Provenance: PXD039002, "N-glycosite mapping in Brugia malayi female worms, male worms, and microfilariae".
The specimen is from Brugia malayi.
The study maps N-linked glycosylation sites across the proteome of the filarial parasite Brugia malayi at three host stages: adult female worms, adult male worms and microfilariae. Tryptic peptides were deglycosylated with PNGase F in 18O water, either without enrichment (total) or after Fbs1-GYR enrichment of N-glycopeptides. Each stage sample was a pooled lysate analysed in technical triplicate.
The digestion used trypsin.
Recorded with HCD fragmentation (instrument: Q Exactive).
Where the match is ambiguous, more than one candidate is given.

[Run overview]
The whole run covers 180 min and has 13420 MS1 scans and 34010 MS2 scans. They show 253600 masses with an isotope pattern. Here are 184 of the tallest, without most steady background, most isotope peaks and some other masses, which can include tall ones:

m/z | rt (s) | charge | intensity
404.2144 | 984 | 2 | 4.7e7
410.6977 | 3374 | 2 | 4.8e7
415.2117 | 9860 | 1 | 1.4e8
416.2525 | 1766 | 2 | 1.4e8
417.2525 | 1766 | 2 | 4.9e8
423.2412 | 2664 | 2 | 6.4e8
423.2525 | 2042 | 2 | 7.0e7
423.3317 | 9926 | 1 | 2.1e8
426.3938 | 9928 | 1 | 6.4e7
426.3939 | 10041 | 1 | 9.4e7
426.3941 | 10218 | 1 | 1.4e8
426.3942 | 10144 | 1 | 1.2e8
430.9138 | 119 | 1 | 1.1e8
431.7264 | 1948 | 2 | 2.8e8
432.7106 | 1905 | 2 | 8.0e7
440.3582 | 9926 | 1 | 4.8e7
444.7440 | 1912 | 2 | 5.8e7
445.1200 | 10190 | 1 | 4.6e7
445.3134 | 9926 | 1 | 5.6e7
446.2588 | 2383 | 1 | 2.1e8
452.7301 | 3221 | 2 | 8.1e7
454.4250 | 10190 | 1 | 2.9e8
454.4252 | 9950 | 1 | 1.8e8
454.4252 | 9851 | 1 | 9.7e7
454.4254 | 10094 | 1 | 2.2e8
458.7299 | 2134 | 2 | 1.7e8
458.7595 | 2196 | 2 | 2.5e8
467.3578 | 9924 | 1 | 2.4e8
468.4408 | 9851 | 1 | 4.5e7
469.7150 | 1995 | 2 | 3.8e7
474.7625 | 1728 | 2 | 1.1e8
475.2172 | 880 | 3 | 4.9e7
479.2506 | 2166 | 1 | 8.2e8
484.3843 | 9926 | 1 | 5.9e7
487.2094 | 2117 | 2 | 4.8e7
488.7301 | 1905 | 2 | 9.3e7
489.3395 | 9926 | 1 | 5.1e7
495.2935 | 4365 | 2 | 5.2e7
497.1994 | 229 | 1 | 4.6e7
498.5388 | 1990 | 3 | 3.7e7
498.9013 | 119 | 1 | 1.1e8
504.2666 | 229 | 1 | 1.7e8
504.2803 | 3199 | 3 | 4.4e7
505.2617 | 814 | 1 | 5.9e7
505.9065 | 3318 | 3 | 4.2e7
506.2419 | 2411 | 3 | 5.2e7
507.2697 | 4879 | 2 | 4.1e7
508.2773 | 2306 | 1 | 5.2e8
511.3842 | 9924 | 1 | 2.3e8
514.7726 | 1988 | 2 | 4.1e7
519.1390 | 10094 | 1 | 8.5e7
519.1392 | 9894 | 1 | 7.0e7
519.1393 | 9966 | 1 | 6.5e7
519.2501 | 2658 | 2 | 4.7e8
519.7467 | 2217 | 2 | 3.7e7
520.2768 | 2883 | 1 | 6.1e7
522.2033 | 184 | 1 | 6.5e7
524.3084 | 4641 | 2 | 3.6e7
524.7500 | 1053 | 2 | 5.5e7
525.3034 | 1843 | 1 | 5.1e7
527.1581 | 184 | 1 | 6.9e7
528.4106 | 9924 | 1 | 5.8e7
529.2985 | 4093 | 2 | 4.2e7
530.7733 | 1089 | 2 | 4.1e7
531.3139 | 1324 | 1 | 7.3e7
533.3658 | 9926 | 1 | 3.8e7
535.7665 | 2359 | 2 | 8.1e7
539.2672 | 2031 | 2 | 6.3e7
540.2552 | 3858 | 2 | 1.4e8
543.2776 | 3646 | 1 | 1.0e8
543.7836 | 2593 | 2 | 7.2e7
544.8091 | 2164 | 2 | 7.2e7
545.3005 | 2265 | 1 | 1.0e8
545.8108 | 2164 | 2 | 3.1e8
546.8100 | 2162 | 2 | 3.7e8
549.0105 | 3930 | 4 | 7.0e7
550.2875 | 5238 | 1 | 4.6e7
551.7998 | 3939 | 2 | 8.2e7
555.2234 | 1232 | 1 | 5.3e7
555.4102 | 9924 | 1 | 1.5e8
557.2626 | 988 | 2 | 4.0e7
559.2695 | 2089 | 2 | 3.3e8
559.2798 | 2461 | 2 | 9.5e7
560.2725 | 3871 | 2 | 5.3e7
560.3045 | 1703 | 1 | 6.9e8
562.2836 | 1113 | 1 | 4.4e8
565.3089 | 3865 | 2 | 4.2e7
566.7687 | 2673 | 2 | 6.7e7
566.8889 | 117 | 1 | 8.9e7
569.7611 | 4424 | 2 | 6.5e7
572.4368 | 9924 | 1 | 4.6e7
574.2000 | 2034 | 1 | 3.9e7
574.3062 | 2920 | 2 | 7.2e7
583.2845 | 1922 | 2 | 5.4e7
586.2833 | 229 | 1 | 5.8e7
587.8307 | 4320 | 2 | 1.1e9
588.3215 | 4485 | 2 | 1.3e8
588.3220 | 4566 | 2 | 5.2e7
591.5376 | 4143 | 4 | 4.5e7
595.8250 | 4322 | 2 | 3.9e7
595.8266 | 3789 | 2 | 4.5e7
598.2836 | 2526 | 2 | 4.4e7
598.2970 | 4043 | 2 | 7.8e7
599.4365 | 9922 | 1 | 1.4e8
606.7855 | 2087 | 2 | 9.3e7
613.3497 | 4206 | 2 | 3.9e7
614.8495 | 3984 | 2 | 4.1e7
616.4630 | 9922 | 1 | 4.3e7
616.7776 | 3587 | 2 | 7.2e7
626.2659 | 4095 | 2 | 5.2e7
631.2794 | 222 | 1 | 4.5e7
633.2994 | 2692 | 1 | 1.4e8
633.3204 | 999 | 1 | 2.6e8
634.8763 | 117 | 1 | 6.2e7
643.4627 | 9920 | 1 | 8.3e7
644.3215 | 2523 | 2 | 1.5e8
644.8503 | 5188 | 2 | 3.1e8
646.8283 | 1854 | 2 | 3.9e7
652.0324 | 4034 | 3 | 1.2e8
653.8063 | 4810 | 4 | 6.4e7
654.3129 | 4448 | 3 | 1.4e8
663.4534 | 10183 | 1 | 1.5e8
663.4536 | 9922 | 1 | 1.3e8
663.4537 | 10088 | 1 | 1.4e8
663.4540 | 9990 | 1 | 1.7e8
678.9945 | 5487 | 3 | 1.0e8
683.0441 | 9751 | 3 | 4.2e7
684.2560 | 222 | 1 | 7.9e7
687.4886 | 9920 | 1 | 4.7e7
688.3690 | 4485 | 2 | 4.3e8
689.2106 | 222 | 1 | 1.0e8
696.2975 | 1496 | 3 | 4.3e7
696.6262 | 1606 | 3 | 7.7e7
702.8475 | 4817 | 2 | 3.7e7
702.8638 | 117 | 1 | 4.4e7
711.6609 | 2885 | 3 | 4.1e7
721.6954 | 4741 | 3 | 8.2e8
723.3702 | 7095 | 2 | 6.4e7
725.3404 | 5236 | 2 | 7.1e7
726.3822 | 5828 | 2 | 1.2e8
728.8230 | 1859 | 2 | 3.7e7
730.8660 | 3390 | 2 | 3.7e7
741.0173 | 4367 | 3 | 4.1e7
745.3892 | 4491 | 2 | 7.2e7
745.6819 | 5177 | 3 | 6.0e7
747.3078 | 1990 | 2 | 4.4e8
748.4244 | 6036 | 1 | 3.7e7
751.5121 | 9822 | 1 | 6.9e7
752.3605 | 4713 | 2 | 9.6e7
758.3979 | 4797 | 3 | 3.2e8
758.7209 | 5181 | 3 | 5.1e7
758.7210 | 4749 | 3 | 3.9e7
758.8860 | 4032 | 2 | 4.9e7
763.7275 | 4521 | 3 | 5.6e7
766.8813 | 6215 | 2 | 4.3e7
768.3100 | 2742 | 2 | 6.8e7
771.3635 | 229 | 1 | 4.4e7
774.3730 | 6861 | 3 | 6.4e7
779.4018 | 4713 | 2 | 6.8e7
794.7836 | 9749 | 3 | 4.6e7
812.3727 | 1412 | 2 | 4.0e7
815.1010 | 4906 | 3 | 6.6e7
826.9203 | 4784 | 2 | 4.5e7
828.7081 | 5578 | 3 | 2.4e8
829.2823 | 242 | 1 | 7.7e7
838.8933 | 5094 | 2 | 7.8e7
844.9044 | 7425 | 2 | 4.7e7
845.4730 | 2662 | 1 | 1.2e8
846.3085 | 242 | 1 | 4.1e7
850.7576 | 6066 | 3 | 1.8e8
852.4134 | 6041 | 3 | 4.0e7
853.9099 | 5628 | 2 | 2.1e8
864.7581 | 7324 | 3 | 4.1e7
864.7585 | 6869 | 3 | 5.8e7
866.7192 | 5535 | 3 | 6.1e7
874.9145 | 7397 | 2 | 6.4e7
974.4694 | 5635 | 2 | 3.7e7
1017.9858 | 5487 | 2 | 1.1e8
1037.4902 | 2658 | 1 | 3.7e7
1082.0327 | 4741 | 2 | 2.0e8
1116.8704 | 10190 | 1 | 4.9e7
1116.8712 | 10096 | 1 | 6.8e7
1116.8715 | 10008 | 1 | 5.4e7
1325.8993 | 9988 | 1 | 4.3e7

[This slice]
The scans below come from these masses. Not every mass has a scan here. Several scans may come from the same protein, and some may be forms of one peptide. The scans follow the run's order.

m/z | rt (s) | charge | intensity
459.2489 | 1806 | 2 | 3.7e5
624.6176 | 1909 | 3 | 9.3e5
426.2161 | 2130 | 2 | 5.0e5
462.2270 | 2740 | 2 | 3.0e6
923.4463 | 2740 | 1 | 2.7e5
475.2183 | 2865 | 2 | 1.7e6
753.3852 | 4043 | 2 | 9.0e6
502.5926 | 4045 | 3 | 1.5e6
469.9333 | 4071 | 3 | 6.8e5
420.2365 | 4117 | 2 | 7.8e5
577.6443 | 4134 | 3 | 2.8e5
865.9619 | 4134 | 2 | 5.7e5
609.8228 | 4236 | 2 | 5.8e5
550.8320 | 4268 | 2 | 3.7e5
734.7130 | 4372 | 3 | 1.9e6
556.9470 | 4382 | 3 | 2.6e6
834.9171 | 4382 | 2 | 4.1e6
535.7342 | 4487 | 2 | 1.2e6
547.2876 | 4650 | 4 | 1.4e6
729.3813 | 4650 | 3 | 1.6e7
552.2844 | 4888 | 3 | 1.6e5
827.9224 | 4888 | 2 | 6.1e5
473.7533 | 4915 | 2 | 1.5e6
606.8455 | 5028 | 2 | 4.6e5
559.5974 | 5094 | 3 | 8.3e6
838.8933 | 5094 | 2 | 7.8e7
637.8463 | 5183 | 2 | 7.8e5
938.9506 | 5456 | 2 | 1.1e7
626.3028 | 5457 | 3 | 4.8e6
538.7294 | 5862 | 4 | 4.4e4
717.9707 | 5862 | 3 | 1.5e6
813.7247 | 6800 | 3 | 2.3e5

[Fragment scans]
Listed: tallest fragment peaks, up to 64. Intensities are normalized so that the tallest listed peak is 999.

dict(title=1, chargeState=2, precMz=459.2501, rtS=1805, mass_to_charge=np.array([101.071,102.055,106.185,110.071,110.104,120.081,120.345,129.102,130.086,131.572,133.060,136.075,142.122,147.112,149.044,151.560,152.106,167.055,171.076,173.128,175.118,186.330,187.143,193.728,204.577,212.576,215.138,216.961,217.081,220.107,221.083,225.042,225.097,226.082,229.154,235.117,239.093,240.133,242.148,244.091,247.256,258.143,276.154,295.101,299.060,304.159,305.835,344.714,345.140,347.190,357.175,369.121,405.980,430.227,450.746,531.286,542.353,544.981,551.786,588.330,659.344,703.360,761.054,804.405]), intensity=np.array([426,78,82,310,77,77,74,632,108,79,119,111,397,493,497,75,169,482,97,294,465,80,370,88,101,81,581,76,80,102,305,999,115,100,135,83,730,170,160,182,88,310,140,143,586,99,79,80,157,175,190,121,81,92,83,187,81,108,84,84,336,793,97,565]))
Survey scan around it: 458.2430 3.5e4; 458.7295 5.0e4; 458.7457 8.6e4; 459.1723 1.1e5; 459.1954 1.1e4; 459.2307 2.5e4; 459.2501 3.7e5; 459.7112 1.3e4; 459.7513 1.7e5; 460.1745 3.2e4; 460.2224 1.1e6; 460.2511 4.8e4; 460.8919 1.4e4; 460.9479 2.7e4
Peaks accounted for: y1 +K 147.112 | y2 +E 276.154 | y3 +A 347.190 | y5 +QI 588.330 | y6 +D 703.360 | y7 +T 804.405 | b2 +LT 215.138 | y1-H2O 129.102 | y1-NH3 130.086 | y2-H2O 258.143 | a2 187.143 | TDQ internal 345.140 | DQI internal 357.175 | Q immonium 101.071 | E immonium 102.055
Peptide: LTDQIAEK (prob. 95%)
From: Bm324 (Bm324, A0A0J9XPL4)

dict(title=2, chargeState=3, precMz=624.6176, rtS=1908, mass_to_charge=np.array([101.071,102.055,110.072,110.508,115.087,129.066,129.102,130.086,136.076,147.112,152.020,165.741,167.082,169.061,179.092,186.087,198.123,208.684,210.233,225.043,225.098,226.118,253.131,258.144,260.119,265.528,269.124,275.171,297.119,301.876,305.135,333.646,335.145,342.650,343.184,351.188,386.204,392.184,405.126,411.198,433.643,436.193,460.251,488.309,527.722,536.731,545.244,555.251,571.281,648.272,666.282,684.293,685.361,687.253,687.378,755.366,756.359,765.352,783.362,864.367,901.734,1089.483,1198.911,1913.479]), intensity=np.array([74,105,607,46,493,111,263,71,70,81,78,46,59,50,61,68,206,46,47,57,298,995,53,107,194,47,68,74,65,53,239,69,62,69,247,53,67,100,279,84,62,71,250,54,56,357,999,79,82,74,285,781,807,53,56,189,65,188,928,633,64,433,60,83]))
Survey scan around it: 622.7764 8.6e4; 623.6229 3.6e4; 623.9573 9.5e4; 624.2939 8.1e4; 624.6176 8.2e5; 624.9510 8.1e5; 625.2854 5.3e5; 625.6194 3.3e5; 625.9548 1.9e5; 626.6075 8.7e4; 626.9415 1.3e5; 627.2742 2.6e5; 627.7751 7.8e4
Peaks accounted for: none made
Peptide: none found

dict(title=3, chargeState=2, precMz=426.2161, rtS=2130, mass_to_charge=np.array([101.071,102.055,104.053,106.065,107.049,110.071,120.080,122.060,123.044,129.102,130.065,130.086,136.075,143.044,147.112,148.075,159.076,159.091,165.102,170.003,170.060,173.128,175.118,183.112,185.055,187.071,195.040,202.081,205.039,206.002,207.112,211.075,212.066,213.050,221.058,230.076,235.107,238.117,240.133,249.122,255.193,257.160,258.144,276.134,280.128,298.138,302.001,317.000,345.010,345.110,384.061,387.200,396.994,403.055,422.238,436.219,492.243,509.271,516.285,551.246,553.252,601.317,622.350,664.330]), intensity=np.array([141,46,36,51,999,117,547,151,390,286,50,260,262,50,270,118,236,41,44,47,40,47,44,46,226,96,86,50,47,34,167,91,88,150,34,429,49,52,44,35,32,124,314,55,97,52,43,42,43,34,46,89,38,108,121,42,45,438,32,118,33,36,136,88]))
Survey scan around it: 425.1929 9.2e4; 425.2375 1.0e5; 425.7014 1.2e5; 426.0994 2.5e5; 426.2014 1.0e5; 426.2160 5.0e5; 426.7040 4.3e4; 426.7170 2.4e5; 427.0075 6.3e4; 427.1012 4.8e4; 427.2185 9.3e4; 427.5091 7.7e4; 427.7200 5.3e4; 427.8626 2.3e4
Peaks accounted for: y1 +K 147.112 | y3 +FQ 422.238 | y4 +S 509.271 | y5 +I 622.350 | b2 +DN 230.076 | y1-H2O 129.102 | y1-NH3 130.086 | y2-H2O 257.160 | y2-NH3 258.144 | y4-NH3 492.243 | b2-H2O 212.066 | b2-NH3 213.050 | a2 202.081 | Q immonium 101.071 | F immonium 120.080
Peptide: DNISFQK (prob. 80%) or other (prob. 20%)
From: BMA-PQN-22 (Bma-pqn-22, A0A4E9ETY6), if the peptide is right

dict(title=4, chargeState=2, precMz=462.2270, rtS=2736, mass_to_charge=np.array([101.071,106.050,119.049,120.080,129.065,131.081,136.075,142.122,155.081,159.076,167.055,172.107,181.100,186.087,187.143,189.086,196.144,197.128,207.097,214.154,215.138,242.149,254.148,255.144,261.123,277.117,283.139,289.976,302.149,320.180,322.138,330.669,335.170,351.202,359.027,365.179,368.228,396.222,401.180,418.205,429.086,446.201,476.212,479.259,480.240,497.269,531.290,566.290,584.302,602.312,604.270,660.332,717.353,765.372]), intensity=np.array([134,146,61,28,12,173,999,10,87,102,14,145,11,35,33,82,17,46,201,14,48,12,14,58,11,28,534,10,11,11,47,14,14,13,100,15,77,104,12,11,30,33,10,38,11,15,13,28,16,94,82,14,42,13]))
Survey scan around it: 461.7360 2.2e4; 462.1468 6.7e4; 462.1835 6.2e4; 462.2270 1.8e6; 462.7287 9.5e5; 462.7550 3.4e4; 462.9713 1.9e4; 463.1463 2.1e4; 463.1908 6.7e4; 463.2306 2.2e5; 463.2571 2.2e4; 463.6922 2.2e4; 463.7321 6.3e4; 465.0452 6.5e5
Peaks accounted for: y1 +S 106.050 | y2 +T 207.097 | y3 +I 320.180 | y6 +PGQ 602.312 | y7 +Y 765.372 | b2 +SA 159.076 | b3 +Y 322.138 | b5 +PG 476.212 | b6 +Q 604.270 | b7 +I 717.353 | y2-H2O 189.086 | y6-H2O 584.302 | b4-H2O 401.180 | a2 131.081 | PG internal 155.081 | GQ internal 186.087 | IT-CO internal 187.143 | IT-H2O internal 197.128 | QI-CO internal 214.154 | IT internal 215.138 | QI internal 242.149 | YP internal 261.123 | PGQ internal 283.139 | PGQI internal 396.222 | YPGQ internal 446.201 | PGQIT internal 497.269 | Q immonium 101.071 | Y immonium 136.075
Peptide: SAYPGQITS (prob. 99%)
From: Serine protease 1 (PRSS1, P00760, Bos taurus), a common contaminant

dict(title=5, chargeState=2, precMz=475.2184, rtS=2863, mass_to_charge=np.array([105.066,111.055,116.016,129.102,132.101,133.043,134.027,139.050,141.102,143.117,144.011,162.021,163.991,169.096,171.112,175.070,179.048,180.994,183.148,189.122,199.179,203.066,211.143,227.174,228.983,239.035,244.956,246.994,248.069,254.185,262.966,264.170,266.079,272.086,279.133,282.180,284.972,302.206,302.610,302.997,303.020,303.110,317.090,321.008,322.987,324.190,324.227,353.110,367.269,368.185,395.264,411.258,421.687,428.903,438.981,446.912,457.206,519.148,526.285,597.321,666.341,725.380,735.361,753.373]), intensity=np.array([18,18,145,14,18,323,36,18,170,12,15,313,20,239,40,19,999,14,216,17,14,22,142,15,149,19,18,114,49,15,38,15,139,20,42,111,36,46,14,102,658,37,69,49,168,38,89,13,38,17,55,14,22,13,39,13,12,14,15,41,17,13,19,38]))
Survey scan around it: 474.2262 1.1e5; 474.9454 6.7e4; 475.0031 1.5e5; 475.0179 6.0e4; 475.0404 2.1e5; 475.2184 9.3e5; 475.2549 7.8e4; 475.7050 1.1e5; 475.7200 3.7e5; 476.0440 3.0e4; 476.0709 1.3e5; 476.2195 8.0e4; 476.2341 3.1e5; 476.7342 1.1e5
Peaks accounted for: y1 +C[+57.0215] 179.048 | y2 +S 266.079 | y3 +S 353.110 | b2 +AP 169.096 | b3 +I 282.180 | b4 +L 395.264 | b6 +SD 597.321 | y2-H2O 248.069 | b3-H2O 264.170 | b7-H2O 666.341 | b8-H2O 753.373 | a2 141.102 | a3 254.185 | a4 367.269 | PIL internal 324.227 | PILS internal 411.258 | PILSD internal 526.285 | C(cam) immonium 133.043
Peptide: APILSDSSC[+57.0215] (prob. 99%)
From: Serine protease 1 (PRSS1, P00760, Bos taurus), a common contaminant

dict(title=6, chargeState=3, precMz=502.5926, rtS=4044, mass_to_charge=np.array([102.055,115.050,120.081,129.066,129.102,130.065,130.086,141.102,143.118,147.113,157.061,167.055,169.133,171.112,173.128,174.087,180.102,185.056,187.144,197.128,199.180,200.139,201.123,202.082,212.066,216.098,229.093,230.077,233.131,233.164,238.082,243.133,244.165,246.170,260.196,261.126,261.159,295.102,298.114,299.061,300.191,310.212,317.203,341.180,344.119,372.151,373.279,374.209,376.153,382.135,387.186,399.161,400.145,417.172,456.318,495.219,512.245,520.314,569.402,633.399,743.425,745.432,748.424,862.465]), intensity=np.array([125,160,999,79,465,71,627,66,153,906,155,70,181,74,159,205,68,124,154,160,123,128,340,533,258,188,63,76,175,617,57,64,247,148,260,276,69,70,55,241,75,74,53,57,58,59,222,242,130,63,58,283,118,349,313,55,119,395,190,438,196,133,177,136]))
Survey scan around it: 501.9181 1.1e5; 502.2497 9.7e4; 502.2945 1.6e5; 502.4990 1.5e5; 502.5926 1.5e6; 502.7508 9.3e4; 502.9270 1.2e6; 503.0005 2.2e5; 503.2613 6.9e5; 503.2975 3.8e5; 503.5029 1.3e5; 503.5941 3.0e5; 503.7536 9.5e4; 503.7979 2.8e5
Peaks accounted for: y1 +K 147.113 | y2 +I 260.196 | y3 +L 373.279 | y3++ 187.144 | y4 +M[+15.9949] 520.314 | y5 +I 633.399 | y5++ 317.203 | y6 +D 748.424 | y7 +N 862.465 | b2 +NS 202.082 | b4 +NT 417.172 | y1-H2O 129.102 | y1-NH3 130.086 | y4-CH4SO 456.318 | y5-CH4SO 569.402 | b2-NH3 185.056 | b3-H2O 298.114 | b4-H2O 399.161 | b4-NH3 400.145 | b5-H2O 512.245 | a2 174.087 | NND internal 344.119 | IM[+15.9949]L internal 374.209 | DIM[+15.9949] internal 376.153
Peptide: NSNTLNNDIM[+15.9949]LIK (prob. 99%)
From: Serine protease 1 (PRSS1, P00760, Bos taurus), a common contaminant

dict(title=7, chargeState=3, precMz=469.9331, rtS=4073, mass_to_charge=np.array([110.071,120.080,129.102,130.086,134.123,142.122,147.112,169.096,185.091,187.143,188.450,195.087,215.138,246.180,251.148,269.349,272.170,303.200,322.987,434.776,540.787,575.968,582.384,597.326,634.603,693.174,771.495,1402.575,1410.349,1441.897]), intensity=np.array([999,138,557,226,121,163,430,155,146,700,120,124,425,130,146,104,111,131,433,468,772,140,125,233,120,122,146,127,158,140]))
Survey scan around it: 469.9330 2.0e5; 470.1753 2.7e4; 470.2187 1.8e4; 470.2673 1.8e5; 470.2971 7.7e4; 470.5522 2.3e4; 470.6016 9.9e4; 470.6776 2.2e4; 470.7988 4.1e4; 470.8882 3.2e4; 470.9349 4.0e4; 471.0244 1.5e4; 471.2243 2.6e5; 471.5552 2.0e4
Peaks accounted for: none made
Peptide: unassigned

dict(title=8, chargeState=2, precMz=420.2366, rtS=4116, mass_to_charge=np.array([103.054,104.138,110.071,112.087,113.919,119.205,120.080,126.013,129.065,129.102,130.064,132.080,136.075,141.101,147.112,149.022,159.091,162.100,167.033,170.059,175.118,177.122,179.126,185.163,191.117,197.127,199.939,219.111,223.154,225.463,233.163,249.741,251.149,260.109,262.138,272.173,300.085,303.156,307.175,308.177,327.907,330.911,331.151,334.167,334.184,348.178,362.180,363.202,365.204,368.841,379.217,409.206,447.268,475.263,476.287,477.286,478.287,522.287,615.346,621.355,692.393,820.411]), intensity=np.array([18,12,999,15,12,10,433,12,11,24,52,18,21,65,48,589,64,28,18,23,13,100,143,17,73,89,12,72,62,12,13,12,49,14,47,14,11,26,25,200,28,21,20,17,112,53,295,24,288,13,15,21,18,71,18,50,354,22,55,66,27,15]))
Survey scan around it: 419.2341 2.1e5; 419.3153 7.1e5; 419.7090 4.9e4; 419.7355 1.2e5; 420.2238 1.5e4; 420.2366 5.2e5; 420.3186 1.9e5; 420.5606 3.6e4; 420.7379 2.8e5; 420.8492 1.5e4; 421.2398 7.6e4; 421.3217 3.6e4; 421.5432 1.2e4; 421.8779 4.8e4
Peaks accounted for: y1 +K 147.112 | y2 +D 262.138 | y3 +F 409.206 | y4 +L 522.287 | y5 +V 621.355 | y6 +A 692.393 | b2 +FA 219.111 | y1-H2O 129.102 | a2 191.117 | F immonium 120.080
Peptide: FAVLFDK (prob. 99%)
From: arginine kinase (Bm4803, A0A0H5S1A6)

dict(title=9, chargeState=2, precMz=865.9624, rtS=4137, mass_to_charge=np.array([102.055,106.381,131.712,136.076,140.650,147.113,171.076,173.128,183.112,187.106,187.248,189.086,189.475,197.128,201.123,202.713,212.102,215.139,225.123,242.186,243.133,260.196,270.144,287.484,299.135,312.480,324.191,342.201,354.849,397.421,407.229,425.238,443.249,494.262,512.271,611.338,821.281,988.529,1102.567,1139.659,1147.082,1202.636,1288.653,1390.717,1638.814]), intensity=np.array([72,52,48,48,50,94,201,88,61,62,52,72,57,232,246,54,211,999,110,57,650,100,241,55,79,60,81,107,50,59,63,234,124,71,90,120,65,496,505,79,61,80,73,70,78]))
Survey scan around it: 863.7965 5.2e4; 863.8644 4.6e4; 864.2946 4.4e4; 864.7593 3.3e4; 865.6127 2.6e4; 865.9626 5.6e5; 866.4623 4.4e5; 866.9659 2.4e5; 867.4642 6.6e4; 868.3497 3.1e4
Peaks accounted for: y1 +K 147.113 | y2 +L 260.196 | y9 988.529 | y10 +N 1102.567 | b2 +EI 243.133 | b3 +V 342.201 | b4 +T 443.249 | y2-H2O 242.186 | b2-H2O 225.123 | b3-H2O 324.191 | b4-H2O 425.238 | b5-H2O 512.271 | b6-H2O 611.338 | a1 102.055 | a2 215.139 | TS-H2O internal 171.076 | VT-CO internal 173.128 | VT-H2O internal 183.112 | SV internal 187.106 | TS internal 189.086 | VT internal 201.123 | NP internal 212.102 | PNS internal 299.135
Peptide: EIVTSVNPNSESTLLK (prob. 90%)
From: BMA-PQN-22 (Bma-pqn-22, A0A4E9ETY6)

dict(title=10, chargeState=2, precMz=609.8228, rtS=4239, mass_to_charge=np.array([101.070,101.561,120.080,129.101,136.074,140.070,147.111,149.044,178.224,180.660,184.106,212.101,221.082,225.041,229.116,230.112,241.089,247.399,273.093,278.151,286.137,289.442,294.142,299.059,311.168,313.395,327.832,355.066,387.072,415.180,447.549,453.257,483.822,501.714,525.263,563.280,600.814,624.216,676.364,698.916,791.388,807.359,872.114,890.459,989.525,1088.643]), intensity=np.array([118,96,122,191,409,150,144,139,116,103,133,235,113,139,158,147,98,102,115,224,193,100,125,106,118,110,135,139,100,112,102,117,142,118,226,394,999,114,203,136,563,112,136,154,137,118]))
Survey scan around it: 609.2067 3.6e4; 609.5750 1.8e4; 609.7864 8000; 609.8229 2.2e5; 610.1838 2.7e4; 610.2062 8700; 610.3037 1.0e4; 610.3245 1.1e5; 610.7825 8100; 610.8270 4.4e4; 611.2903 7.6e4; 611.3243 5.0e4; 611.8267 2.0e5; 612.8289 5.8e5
Peaks accounted for: y1 +K 147.111 | y2 +M 278.151 | y5 +GEV 563.280 | y6 +I 676.364 | y7 +D 791.388 | y8 +V 890.459 | y9 +V 989.525 | b2 +QT 230.112 | y1-H2O 129.101 | b2-H2O 212.101 | b3-H2O 311.168 | b5-H2O 525.263 | a1 101.070 | precursor-H2O++ 600.814 | DI internal 229.116 | DIG internal 286.137 | DIGE internal 415.180
Peptide: QTVVDIGEVMK (prob. 99%)
From: Bm324 (Bm324, A0A0J9XPL4)

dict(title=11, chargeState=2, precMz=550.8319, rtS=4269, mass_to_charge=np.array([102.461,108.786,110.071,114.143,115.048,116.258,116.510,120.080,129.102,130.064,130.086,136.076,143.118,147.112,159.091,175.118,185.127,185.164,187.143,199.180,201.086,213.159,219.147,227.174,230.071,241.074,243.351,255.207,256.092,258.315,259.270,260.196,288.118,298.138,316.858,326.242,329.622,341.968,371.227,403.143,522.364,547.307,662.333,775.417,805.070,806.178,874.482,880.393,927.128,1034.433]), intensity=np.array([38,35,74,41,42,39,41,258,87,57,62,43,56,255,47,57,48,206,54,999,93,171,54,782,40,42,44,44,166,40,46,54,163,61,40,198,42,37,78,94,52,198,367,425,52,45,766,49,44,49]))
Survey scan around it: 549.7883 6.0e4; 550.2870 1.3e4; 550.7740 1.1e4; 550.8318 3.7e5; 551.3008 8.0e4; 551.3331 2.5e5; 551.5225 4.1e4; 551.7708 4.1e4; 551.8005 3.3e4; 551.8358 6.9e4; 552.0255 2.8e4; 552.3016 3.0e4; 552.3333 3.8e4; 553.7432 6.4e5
Peaks accounted for: y1 +K 147.112 | y2 +I 260.196 | y5 +SAE 547.307 | y6 +D 662.333 | y7 +L 775.417 | y8 +V 874.482 | b2 +IL 227.174 | b3 +V 326.242 | y1-H2O 129.102 | y1-NH3 130.086 | y3-H2O 371.227 | a2 199.180 | LV-CO internal 185.164 | AE internal 201.086 | LV internal 213.159 | SAE internal 288.118 | DSAE internal 403.143
Peptide: ILVLDSAEIK (prob. 99%)
From: BMA-COQ-6, isoform a (Bma-coq-6, A0A1I9G3Q1)

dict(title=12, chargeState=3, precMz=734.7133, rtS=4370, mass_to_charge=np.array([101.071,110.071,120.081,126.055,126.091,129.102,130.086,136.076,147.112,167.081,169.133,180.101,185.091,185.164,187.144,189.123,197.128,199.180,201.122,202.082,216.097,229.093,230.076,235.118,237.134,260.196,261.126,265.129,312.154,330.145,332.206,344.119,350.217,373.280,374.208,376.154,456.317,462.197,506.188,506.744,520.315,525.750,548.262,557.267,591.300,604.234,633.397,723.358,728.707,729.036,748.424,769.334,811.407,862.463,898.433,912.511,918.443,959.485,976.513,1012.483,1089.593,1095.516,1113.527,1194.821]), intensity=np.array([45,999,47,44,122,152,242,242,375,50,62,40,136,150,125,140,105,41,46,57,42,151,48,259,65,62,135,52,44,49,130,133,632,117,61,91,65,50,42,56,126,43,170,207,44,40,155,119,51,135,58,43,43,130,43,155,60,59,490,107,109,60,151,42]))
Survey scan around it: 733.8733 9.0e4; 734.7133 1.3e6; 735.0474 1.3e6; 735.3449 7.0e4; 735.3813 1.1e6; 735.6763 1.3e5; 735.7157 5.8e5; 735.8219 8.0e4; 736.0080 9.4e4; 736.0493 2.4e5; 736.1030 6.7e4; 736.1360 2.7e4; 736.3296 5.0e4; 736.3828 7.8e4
Against scan 6, this peptide measures about 696.36 Da heavier. Recurring here: that scan's y1, y2, y3, y3++, y4, y5, y6 and y7. Moved by the same mass: that scan's b2 to 898.433 (b8 here), b4 to 1113.527 (b10 here).
Peaks accounted for: y1 +K 147.112 | y2 +I 260.196 | y3 +L 373.280 | y3++ 187.144 | y4 +M[+15.9949] 520.315 | y5 +I 633.397 | y6 +D 748.424 | y7 +N 862.463 | y8 +N 976.513 | y9 +L 1089.593 | b3 +IVH 350.217 | b7 811.407 | b8 +S 898.433 | b9 +N 1012.483 | b9++ 506.744 | b10 +T 1113.527 | b10++ 557.267 | y1-H2O 129.102 | y1-NH3 130.086 | y4-CH4SO 456.317 | y8-CH4SO 912.511 | y8-NH3 959.485 | y16-NH3++ 918.443 | b3-H2O 332.206 | b10-H2O 1095.516 | b10-H2O++ 548.262 | a2 185.164 | precursor-H2O+++ 728.707 | precursor-NH3+++ 729.036 | PS-H2O internal 167.081 | PS internal 185.091 | NS internal 202.082 | NT internal 216.097 | NN internal 229.093 | ND internal 230.076 | HP internal 235.118 | VH internal 237.134 | IM[+15.9949] internal 261.126 | NND internal 344.119 | IM[+15.9949]L internal 374.208 | DIM[+15.9949] internal 376.154 | PSYN internal 462.197 | H immonium 110.071 | Y immonium 136.076
Peptide: IVHPSYNSNTLNNDIM[+15.9949]LIK (prob. 99%)
From: Serine protease 1 (PRSS1, P00760, Bos taurus), a common contaminant

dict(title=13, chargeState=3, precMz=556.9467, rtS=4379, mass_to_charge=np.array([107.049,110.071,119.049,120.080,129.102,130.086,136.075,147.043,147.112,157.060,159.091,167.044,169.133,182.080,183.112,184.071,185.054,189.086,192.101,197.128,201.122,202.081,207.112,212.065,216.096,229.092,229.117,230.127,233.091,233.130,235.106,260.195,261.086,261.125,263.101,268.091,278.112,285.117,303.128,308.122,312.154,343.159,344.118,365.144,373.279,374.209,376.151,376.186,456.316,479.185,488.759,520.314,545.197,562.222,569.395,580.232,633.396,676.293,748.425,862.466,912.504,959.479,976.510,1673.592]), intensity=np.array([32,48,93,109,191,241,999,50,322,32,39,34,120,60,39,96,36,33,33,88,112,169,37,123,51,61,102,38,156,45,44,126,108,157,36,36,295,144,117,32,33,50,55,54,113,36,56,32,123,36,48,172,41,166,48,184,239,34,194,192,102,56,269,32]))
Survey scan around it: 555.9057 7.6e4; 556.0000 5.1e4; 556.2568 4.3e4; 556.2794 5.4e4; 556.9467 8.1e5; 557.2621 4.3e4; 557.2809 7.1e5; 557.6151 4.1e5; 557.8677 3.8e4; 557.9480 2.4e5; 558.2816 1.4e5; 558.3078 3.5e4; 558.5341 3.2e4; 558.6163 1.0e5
Relative to scan 6, the neutral mass is about 163.06 Da heavier. Shared peaks include that scan's y1, y2, y3, y4, y5, y6 and y7. Moved by the same mass: that scan's b2 to 365.144 (b3 here), b4 to 580.232 (b5 here).
Peaks accounted for: y1 +K 147.112 | y2 +I 260.195 | y3 +L 373.279 | y4 +M[+15.9949] 520.314 | y5 +I 633.396 | y6 +D 748.425 | y7 +N 862.466 | y8 +N 976.510 | y8++ 488.759 | b2 +YN 278.112 | b3 +S 365.144 | b4 +N 479.185 | b5 +T 580.232 | y1-H2O 129.102 | y1-NH3 130.086 | y4-CH4SO 456.316 | y5-CH4SO 569.395 | y8-CH4SO 912.504 | y8-NH3 959.479 | b2-NH3 261.086 | b5-H2O 562.222 | b6-NH3 676.293 | NS-H2O internal 184.071 | DI-CO internal 201.122 | NS internal 202.081 | NT internal 216.096 | NN internal 229.092 | DI internal 229.117 | IM[+15.9949]-CO internal 233.130 | IM[+15.9949] internal 261.125 | SNT-H2O internal 285.117 | SNT internal 303.128 | NDI internal 343.159 | NND internal 344.118 | IM[+15.9949]L internal 374.209 | DIM[+15.9949] internal 376.151 | Y immonium 136.075
Peptide: YNSNTLNNDIM[+15.9949]LIK (prob. 99%)
From: Serine protease 1 (PRSS1, P00760, Bos taurus), a common contaminant

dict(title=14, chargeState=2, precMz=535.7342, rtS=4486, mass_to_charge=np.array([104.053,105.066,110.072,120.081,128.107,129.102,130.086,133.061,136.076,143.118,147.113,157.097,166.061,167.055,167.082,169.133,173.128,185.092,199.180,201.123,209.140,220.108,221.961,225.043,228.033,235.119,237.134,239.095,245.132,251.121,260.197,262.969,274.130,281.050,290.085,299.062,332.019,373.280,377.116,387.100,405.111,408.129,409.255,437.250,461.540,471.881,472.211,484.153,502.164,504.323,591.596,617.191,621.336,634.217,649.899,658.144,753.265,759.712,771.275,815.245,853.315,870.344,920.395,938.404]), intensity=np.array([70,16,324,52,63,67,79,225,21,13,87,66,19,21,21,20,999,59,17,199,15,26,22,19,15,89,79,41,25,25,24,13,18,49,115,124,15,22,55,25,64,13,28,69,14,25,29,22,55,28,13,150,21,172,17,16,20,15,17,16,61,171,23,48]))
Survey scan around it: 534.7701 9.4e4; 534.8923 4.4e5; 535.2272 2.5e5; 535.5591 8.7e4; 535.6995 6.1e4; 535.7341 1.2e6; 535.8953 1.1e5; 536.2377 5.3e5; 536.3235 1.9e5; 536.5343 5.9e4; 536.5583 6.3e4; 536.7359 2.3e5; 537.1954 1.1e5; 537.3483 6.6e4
Peaks accounted for: none made
Peptide: no confident match

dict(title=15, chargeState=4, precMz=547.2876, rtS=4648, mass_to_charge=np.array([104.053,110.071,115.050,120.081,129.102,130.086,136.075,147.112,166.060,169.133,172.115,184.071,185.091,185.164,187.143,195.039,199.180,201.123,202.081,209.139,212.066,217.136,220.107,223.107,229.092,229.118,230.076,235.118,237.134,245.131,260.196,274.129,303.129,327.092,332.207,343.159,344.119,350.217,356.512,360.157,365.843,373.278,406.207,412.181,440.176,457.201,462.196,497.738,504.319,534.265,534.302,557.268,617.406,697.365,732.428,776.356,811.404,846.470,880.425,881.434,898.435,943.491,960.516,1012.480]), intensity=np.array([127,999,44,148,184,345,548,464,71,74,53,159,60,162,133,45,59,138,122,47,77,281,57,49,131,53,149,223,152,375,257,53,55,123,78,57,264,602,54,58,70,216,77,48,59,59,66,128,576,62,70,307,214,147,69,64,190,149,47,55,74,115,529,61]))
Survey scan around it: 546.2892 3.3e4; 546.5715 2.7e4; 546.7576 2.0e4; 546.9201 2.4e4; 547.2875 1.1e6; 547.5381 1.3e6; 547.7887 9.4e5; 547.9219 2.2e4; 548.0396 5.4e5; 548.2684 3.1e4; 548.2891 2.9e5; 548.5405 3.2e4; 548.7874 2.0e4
Compared with scan 12, this peptide measures about 16.00 Da lighter. Recurring here: scan 12's b7, b8, b9, b10++, y1, y2, y3 and y3++. Moved by the same mass: that scan's y4 to 504.319, y5 to 617.406, y6 to 732.428, y7 to 846.470, y8 to 960.516.
Peaks accounted for: y1 +K 147.112 | y2 +I 260.196 | y3 +L 373.278 | y3++ 187.143 | y4 +M 504.319 | y5 +I 617.406 | y6 +D 732.428 | y7 +N 846.470 | y8 +N 960.516 | b3 +IVH 350.217 | b5 +PS 534.302 | b6 +Y 697.365 | b7 +N 811.404 | b7++ 406.207 | b8 +S 898.435 | b9 +N 1012.480 | b10++ +T 557.268 | y1-H2O 129.102 | y1-NH3 130.086 | y8-NH3 943.491 | b3-H2O 332.207 | b8-H2O 880.425 | b9-H2O++ 497.738 | b14-H2O++ 776.356 | a2 185.164 | NS-H2O internal 184.071 | PS internal 185.091 | DI-CO internal 201.123 | NS internal 202.081 | VH-CO internal 209.139 | IM-CO internal 217.136 | NN internal 229.092 | DI internal 229.118 | ND internal 230.076 | HP internal 235.118 | VH internal 237.134 | IM internal 245.131 | SNT internal 303.129 | NDI internal 343.159 | NND internal 344.119 | DIM internal 360.157 | LNND internal 457.201 | PSYN internal 462.196 | M immonium 104.053 | H immonium 110.071 | Y immonium 136.075
Peptide: IVHPSYNSNTLNNDIMLIK (prob. 99%)
From: Serine protease 1 (PRSS1, P00760, Bos taurus), a common contaminant

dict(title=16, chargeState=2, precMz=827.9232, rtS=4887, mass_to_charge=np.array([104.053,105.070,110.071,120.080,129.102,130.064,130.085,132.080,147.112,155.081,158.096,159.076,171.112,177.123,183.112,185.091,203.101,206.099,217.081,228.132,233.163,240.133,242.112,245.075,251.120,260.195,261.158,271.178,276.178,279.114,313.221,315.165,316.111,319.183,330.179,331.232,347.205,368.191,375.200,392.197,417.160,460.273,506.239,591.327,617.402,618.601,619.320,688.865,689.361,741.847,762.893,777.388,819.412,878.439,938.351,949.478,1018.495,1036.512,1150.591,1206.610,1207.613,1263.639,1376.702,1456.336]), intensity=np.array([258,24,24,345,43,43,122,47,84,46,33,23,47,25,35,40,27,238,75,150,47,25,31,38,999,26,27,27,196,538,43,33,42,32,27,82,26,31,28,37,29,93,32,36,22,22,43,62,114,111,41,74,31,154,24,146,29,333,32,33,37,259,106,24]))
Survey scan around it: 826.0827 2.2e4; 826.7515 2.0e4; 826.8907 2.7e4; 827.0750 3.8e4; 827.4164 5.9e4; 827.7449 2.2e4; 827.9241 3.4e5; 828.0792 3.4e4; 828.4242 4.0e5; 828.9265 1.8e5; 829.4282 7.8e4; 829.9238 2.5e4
Peaks accounted for: y1 +K 147.112 | y2 +L 260.195 | y3 +A 331.232 | y4 +E 460.273 | y9 949.478 | y10 +S 1036.512 | y12 +GL 1206.610 | y13 +G 1263.639 | y14 +I 1376.702 | y14++ 688.865 | b2 +MF 279.114 | b3 +I 392.197 | b5 +GG 506.239 | b6 +L 619.320 | b8 +SA 777.388 | b9 +T 878.439 | y1-H2O 129.102 | y1-NH3 130.085 | y3-H2O 313.221 | y10-H2O 1018.495 | a2 251.120 | a6 591.327 | precursor-NH3++ 819.412 | SA internal 159.076 | IG internal 171.112 | TT-H2O internal 185.091 | TT internal 203.101 | TD internal 217.081 | IGG internal 228.132 | FI-CO internal 233.163 | DE internal 245.075 | FI internal 261.158 | GGLS internal 315.165 | DEA internal 316.111 | FIGG internal 375.200 | TDEA internal 417.160 | M immonium 104.053 | F immonium 120.080 | y12 isotope 1207.613
Peptide: MFIGGLSATTTDEALK (prob. 99%)
From: Bm9909, isoform c (Bm9909, A0A1I9G293)

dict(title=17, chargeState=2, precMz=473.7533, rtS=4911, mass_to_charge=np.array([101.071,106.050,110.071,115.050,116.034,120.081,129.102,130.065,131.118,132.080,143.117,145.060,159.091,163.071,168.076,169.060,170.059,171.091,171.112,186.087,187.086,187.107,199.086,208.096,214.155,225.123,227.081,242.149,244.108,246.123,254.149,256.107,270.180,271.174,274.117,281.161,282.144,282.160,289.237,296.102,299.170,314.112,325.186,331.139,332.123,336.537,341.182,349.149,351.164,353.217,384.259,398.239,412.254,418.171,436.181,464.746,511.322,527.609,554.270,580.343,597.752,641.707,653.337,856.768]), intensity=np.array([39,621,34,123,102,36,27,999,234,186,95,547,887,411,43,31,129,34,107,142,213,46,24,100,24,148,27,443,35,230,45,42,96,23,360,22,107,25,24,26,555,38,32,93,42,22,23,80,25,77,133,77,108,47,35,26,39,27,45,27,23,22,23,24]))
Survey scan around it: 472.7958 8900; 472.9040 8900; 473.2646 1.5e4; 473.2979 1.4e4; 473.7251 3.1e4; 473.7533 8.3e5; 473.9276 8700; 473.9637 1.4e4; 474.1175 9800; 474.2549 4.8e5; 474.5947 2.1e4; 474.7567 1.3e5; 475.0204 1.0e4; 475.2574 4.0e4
Peaks accounted for: y1 +S 106.050 | y2 +G 163.071 | y3 +W 349.149 | y4 +S 436.181 | b2 +LQ 242.149 | b3 +G 299.170 | b4 +I 412.254 | b5 +V 511.322 | y2-H2O 145.060 | y3-H2O 331.139 | y4-H2O 418.171 | b2-NH3 225.123 | b3-H2O 281.161 | b3-NH3 282.144 | b6-H2O 580.343 | a2 214.155 | a3 271.174 | a4 384.259 | precursor-H2O++ 464.746 | GI-CO internal 143.117 | GI internal 171.112 | QG internal 186.087 | VS internal 187.107 | WG internal 244.108 | SW-CO internal 246.123 | SW-H2O internal 256.107 | GIV internal 270.180 | SW internal 274.117 | QGIV internal 398.239 | Q immonium 101.071 | W immonium 159.091
Peptide: LQGIVSWGS (prob. 80%) or LQGLVSWGS (prob. 10%) or IQGIVSWGS (prob. 10%)
From: Serine protease 1 (PRSS1, P00760, Bos taurus), a common contaminant

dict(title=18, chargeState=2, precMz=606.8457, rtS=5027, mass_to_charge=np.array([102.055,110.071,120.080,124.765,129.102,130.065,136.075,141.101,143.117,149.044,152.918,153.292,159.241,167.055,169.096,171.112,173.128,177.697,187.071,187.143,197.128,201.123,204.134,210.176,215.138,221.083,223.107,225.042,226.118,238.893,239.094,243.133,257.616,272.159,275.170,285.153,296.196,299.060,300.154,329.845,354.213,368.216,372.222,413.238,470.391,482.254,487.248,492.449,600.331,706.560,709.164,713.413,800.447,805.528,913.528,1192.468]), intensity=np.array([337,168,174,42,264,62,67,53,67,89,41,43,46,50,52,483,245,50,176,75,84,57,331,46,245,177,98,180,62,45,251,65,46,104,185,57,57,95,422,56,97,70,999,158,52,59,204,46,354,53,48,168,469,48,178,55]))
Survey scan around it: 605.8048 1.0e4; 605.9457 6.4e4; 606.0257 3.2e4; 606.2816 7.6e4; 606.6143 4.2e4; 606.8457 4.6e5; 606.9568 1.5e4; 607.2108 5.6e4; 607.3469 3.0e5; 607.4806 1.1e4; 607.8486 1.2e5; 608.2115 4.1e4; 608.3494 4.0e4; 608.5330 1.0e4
Peaks accounted for: y2 +GK 204.134 | y3 +A 275.170 | y4 +P 372.222 | y5 +D 487.248 | y6 +L 600.331 | y7 +L 713.413 | y8 +S 800.447 | y9 +L 913.528 | b2 +LG 171.112 | b3 +E 300.154 | b4 +L 413.238 | y1-H2O 129.102 | y4-H2O 354.213 | b5-H2O 482.254 | a2 143.117 | a3 272.159 | PA-CO internal 141.101 | PA internal 169.096 | LS-CO internal 173.128 | GE internal 187.071 | LS internal 201.123 | EL-CO internal 215.138 | PAG internal 226.118 | EL internal 243.133 | E immonium 102.055
Peptide: LGELSLLDPAGK (prob. 99%)
From: arginine kinase (Bm4803, A0A0H5S1A6)

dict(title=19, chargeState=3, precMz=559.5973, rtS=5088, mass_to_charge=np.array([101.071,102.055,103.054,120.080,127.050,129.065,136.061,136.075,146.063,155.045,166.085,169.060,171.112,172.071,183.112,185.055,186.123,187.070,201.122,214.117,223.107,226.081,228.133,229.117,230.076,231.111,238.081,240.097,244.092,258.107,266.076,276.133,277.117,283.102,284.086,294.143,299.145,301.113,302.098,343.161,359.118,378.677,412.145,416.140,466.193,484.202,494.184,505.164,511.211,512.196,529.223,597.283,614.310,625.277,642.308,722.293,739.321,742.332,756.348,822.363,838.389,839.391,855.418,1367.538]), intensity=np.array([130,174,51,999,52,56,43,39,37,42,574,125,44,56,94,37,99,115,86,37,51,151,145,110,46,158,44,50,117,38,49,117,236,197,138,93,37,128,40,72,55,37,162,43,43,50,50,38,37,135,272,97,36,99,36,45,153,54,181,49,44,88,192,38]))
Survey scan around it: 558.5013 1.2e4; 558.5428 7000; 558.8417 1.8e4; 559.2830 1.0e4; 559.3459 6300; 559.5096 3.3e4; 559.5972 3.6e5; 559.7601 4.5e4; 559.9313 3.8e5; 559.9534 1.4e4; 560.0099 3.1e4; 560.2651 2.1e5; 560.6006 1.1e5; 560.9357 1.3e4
Peaks accounted for: y1 +F 166.085 | y2 +Q 294.143 | y7 822.363 | b2 +LG 171.112 | b5 +EDN 529.223 | b6 +I 642.308 | b7 +N 756.348 | b8 +V 855.418 | y2-H2O 276.133 | y2-NH3 277.117 | b5-H2O 511.211 | b5-NH3 512.196 | b6-NH3 625.277 | b7-NH3 739.321 | b8-NH3 838.389 | a6 614.310 | GE-H2O internal 169.060 | GN internal 172.071 | NV-CO internal 186.123 | GE internal 187.070 | VE-CO internal 201.122 | NV internal 214.117 | NE-H2O internal 226.081 | NI internal 228.133 | VE internal 229.117 | DN internal 230.076 | EQ-H2O internal 240.097 | NE internal 244.092 | EQ internal 258.107 | EGN-H2O internal 283.102 | GED-H2O internal 284.086 | EGN internal 301.113 | GED internal 302.098 | DNI internal 343.161 | EDN internal 359.118 | GEDN internal 416.140 | Q immonium 101.071 | E immonium 102.055 | F immonium 120.080
Peptide: LGEDNINVVEGNEQF (prob. 99%)
From: Serine protease 1 (PRSS1, P00760, Bos taurus), a common contaminant

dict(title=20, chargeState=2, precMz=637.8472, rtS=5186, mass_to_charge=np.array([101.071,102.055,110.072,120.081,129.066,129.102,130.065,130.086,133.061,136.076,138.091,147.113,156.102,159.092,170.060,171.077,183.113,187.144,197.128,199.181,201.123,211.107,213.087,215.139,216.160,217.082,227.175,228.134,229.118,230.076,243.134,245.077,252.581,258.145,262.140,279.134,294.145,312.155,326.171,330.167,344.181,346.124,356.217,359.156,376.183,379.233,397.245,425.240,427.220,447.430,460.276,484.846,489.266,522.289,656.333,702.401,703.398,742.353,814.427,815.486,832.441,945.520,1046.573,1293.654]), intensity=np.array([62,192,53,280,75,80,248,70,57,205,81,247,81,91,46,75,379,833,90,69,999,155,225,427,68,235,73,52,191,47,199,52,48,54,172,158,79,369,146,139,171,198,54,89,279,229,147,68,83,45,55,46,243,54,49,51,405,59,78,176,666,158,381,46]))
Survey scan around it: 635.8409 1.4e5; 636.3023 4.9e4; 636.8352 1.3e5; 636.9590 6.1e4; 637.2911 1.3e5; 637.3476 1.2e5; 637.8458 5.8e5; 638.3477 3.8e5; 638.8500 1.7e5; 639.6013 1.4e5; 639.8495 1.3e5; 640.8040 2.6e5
Peaks accounted for: y1 +K 147.113 | y2 +D 262.140 | y3 +N 376.183 | y4 +L 489.266 | y6 +TL 703.398 | y7 +E 832.441 | y8 +I 945.520 | y9 +T 1046.573 | b2 +EV 229.118 | b3 +T 330.167 | y1-H2O 129.102 | y1-NH3 130.086 | y3-NH3 359.156 | y7-H2O 814.427 | b2-H2O 211.107 | b3-H2O 312.155 | b4-H2O 425.240 | a1 102.055 | a2 201.123 | TI-CO internal 187.144 | TI-H2O internal 197.128 | LL-CO internal 199.181 | TI internal 215.139 | LL internal 227.175 | LN internal 228.134 | ND internal 230.076 | IE internal 243.134 | TIE-H2O internal 326.171 | TIE internal 344.181
Peptide: EVTIETLLNDK (prob. 99%)
From: BMA-PQN-22 (Bma-pqn-22, A0A4E9ETY6)

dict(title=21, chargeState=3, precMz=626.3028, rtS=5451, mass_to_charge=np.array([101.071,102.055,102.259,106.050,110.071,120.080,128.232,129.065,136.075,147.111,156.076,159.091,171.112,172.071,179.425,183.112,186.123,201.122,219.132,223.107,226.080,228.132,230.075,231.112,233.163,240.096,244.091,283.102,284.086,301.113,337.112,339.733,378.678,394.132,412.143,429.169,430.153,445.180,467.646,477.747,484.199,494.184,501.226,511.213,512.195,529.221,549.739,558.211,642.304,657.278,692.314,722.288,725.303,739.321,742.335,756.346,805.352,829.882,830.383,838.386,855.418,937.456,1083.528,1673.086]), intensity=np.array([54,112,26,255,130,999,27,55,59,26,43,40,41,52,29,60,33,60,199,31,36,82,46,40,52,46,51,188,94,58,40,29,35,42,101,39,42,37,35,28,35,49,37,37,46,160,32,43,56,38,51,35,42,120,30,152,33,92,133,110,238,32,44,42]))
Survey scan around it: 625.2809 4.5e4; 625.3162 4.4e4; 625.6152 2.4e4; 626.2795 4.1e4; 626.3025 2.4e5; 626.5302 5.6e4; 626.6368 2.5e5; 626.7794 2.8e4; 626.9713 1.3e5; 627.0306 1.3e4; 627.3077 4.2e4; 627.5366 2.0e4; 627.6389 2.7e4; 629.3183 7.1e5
Against scan 19, the neutral mass is about 200.12 Da heavier. Shared peaks include scan 19's b2, b5, b6, b7 and b8.
Peaks accounted for: y1 +S 106.050 | y2 +I 219.132 | b2 +LG 171.112 | b5 +EDN 529.221 | b6 +I 642.304 | b7 +N 756.346 | b8 +V 855.418 | b10 +VE 1083.528 | y2-H2O 201.122 | b5-H2O 511.213 | b5-NH3 512.195 | b7-NH3 739.321 | b8-NH3 838.386 | b9-NH3 937.456 | a5 501.226 | GN internal 172.071 | NE-H2O internal 226.080 | NI internal 228.132 | DN internal 230.075 | NE internal 244.091 | EGN-H2O internal 283.102 | EGN internal 301.113 | GNEQ internal 429.169 | EGNE internal 430.153 | Q immonium 101.071 | E immonium 102.055 | F immonium 120.080
Peptide: LGEDNINVVEGNEQFIS (prob. 99%)
From: Serine protease 1 (PRSS1, P00760, Bos taurus), a common contaminant

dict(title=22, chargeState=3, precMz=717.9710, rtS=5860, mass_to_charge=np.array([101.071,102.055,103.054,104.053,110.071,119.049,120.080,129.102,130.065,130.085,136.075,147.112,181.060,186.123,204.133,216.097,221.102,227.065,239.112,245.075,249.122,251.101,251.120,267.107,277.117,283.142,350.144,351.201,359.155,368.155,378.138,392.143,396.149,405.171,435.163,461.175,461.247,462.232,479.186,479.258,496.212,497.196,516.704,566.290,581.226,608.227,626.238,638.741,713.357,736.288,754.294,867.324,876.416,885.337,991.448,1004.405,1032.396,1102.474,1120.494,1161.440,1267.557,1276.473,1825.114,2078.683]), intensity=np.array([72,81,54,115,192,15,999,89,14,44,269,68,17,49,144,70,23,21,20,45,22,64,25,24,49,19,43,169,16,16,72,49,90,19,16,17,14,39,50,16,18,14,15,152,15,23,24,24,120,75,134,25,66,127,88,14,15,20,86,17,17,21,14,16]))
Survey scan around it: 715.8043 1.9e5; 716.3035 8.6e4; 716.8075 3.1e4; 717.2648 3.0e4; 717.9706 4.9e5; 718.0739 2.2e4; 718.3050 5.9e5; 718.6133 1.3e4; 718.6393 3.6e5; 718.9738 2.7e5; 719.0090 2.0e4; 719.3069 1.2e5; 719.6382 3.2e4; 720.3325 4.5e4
Peaks accounted for: y1 +K 147.112 | y2 +G 204.133 | y3 +F 351.201 | y4 +Q 479.258 | y5 +S 566.290 | y6 +F 713.357 | y7 +Y 876.416 | y8 +D 991.448 | y9 +E 1120.494 | y10 +F 1267.557 | b3 +EEH 396.149 | b4 +T 497.196 | b5 +E 626.238 | b6 +Q 754.294 | b7 +M 885.337 | b8 +F 1032.396 | b8++ 516.704 | b9 +E 1161.440 | b9++ 581.226 | b10 +D 1276.473 | b10++ 638.741 | y1-H2O 129.102 | y1-NH3 130.085 | y2-H2O 186.123 | y4-H2O 461.247 | y4-NH3 462.232 | y9-H2O 1102.474 | b3-H2O 378.138 | b4-H2O 479.186 | b5-H2O 608.227 | b6-H2O 736.288 | b7-H2O 867.324 | a1 102.055 | a3 368.155 | a8 1004.405 | SQ internal 216.097 | HT-H2O internal 221.102 | ED-H2O internal 227.065 | HT internal 239.112 | ED internal 245.075 | FE-CO internal 249.122 | EH internal 267.107 | FE internal 277.117 | TEQ internal 359.155 | FED internal 392.143 | HTEQ internal 496.212 | Q immonium 101.071 | M immonium 104.053 | H immonium 110.071 | F immonium 120.080 | Y immonium 136.075
Peptide: EEHTEQMFEDYFSQFGK (prob. 99%)
From: Bm9909, isoform c (Bm9909, A0A1I9G293)

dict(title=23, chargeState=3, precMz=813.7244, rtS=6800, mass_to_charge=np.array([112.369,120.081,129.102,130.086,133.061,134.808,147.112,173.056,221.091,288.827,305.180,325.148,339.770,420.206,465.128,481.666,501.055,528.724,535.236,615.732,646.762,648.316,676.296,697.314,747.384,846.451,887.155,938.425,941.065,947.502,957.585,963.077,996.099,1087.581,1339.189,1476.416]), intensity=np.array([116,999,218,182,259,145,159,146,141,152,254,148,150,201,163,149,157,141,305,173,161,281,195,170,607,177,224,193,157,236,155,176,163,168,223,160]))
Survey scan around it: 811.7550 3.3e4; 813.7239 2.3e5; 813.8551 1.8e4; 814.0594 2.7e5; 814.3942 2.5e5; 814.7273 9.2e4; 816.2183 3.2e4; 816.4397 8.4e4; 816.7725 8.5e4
Peaks accounted for: y1 +K 147.112 | y3 +GT 305.180 | y4 +D 420.206 | y5 +D 535.236 | y6 +L 648.316 | y7 +V 747.384 | y8 +V 846.451 | y9 +T 947.502 | b6 676.296 | y1-H2O 129.102 | y1-NH3 130.086 | DG internal 173.056 | F immonium 120.081
Peptide: VIDC[+57.0215]STPSGLDEFATVVLDDGTK (prob. 90%)
From: BMA-COQ-6, isoform a (Bma-coq-6, A0A1I9G3Q1)

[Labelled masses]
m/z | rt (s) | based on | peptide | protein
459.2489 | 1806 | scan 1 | LTDQIAEK | Bm324
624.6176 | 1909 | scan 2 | unknown | -
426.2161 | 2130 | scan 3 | DNISFQK (uncertain) | Bma-pqn-22, if the peptide is right
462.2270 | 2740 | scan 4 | SAYPGQITS | PRSS1 of Bos taurus, a contaminant
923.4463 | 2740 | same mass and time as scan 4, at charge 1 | SAYPGQITS | PRSS1 of Bos taurus, a contaminant
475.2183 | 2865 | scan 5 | APILSDSSC[+57.0215] | PRSS1 of Bos taurus, a contaminant
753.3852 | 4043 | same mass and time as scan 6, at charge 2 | NSNTLNNDIM[+15.9949]LIK | PRSS1 of Bos taurus, a contaminant
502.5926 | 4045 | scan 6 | NSNTLNNDIM[+15.9949]LIK | PRSS1 of Bos taurus, a contaminant
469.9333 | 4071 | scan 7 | unknown | -
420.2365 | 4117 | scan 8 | FAVLFDK | arginine kinase (A0A0H5S1A6)
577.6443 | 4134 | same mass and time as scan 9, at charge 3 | EIVTSVNPNSESTLLK | Bma-pqn-22
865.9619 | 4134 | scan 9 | EIVTSVNPNSESTLLK | Bma-pqn-22
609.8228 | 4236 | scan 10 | QTVVDIGEVMK | Bm324
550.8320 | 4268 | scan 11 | ILVLDSAEIK | Bma-coq-6
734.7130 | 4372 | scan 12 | IVHPSYNSNTLNNDIM[+15.9949]LIK | PRSS1 of Bos taurus, a contaminant
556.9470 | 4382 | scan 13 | YNSNTLNNDIM[+15.9949]LIK | PRSS1 of Bos taurus, a contaminant
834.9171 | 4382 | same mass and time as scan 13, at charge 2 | YNSNTLNNDIM[+15.9949]LIK | PRSS1 of Bos taurus, a contaminant
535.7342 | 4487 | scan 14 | unknown | -
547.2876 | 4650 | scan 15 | IVHPSYNSNTLNNDIMLIK | PRSS1 of Bos taurus, a contaminant
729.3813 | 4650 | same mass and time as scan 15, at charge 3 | IVHPSYNSNTLNNDIMLIK | PRSS1 of Bos taurus, a contaminant
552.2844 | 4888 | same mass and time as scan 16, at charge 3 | MFIGGLSATTTDEALK | Bm9909, isoform c (A0A1I9G293)
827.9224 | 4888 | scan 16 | MFIGGLSATTTDEALK | Bm9909, isoform c (A0A1I9G293)
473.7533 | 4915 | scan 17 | LQGIVSWGS (I or L uncertain) | PRSS1 of Bos taurus, a contaminant
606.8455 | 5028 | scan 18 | LGELSLLDPAGK | arginine kinase (A0A0H5S1A6)
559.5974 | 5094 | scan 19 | LGEDNINVVEGNEQF | PRSS1 of Bos taurus, a contaminant
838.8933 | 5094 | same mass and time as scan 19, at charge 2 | LGEDNINVVEGNEQF | PRSS1 of Bos taurus, a contaminant
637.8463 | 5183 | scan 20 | EVTIETLLNDK | Bma-pqn-22
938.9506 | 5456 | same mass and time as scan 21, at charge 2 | LGEDNINVVEGNEQFIS | PRSS1 of Bos taurus, a contaminant
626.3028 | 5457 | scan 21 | LGEDNINVVEGNEQFIS | PRSS1 of Bos taurus, a contaminant
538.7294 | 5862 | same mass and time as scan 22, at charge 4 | EEHTEQMFEDYFSQFGK | Bm9909, isoform c (A0A1I9G293)
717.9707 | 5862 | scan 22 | EEHTEQMFEDYFSQFGK | Bm9909, isoform c (A0A1I9G293)
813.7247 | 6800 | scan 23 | VIDC[+57.0215]STPSGLDEFATVVLDDGTK | Bma-coq-6

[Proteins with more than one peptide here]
- Scans 1 and 10: 2 peptides of Bm324 (Bm324, A0A0J9XPL4). These scans cover residues 38-45 and 48-58 of its 124 residues.
- Scans 4, 5, 6, 12, 13, 15, 17, 19 and 21: 8 peptides of Serine protease 1 (PRSS1, P00760, Bos taurus), a common contaminant. These scans cover residues 73-89, 94-112, 163-171, 173-181 and 210-218 of its 246 residues.
- Scans 8 and 18: 2 peptides of arginine kinase (Bm4803, A0A0H5S1A6). These scans cover residues 116-122 and 146-157 of its 395 residues.
- Scans 9 and 20: 2 peptides of BMA-PQN-22 (Bma-pqn-22, A0A4E9ETY6). These scans cover residues 391-401 and 722-737 of its 778 residues. Scan 3 may belong here too.
- Scans 11 and 23: 2 peptides of BMA-COQ-6, isoform a (Bma-coq-6, A0A1I9G3Q1). These scans cover residues 56-65 and 162-184 of its 433 residues.
- Scans 16 and 22: 2 peptides of Bm9909, isoform c (Bm9909, A0A1I9G293). These scans cover residues 19-34 and 117-133 of its 327 residues.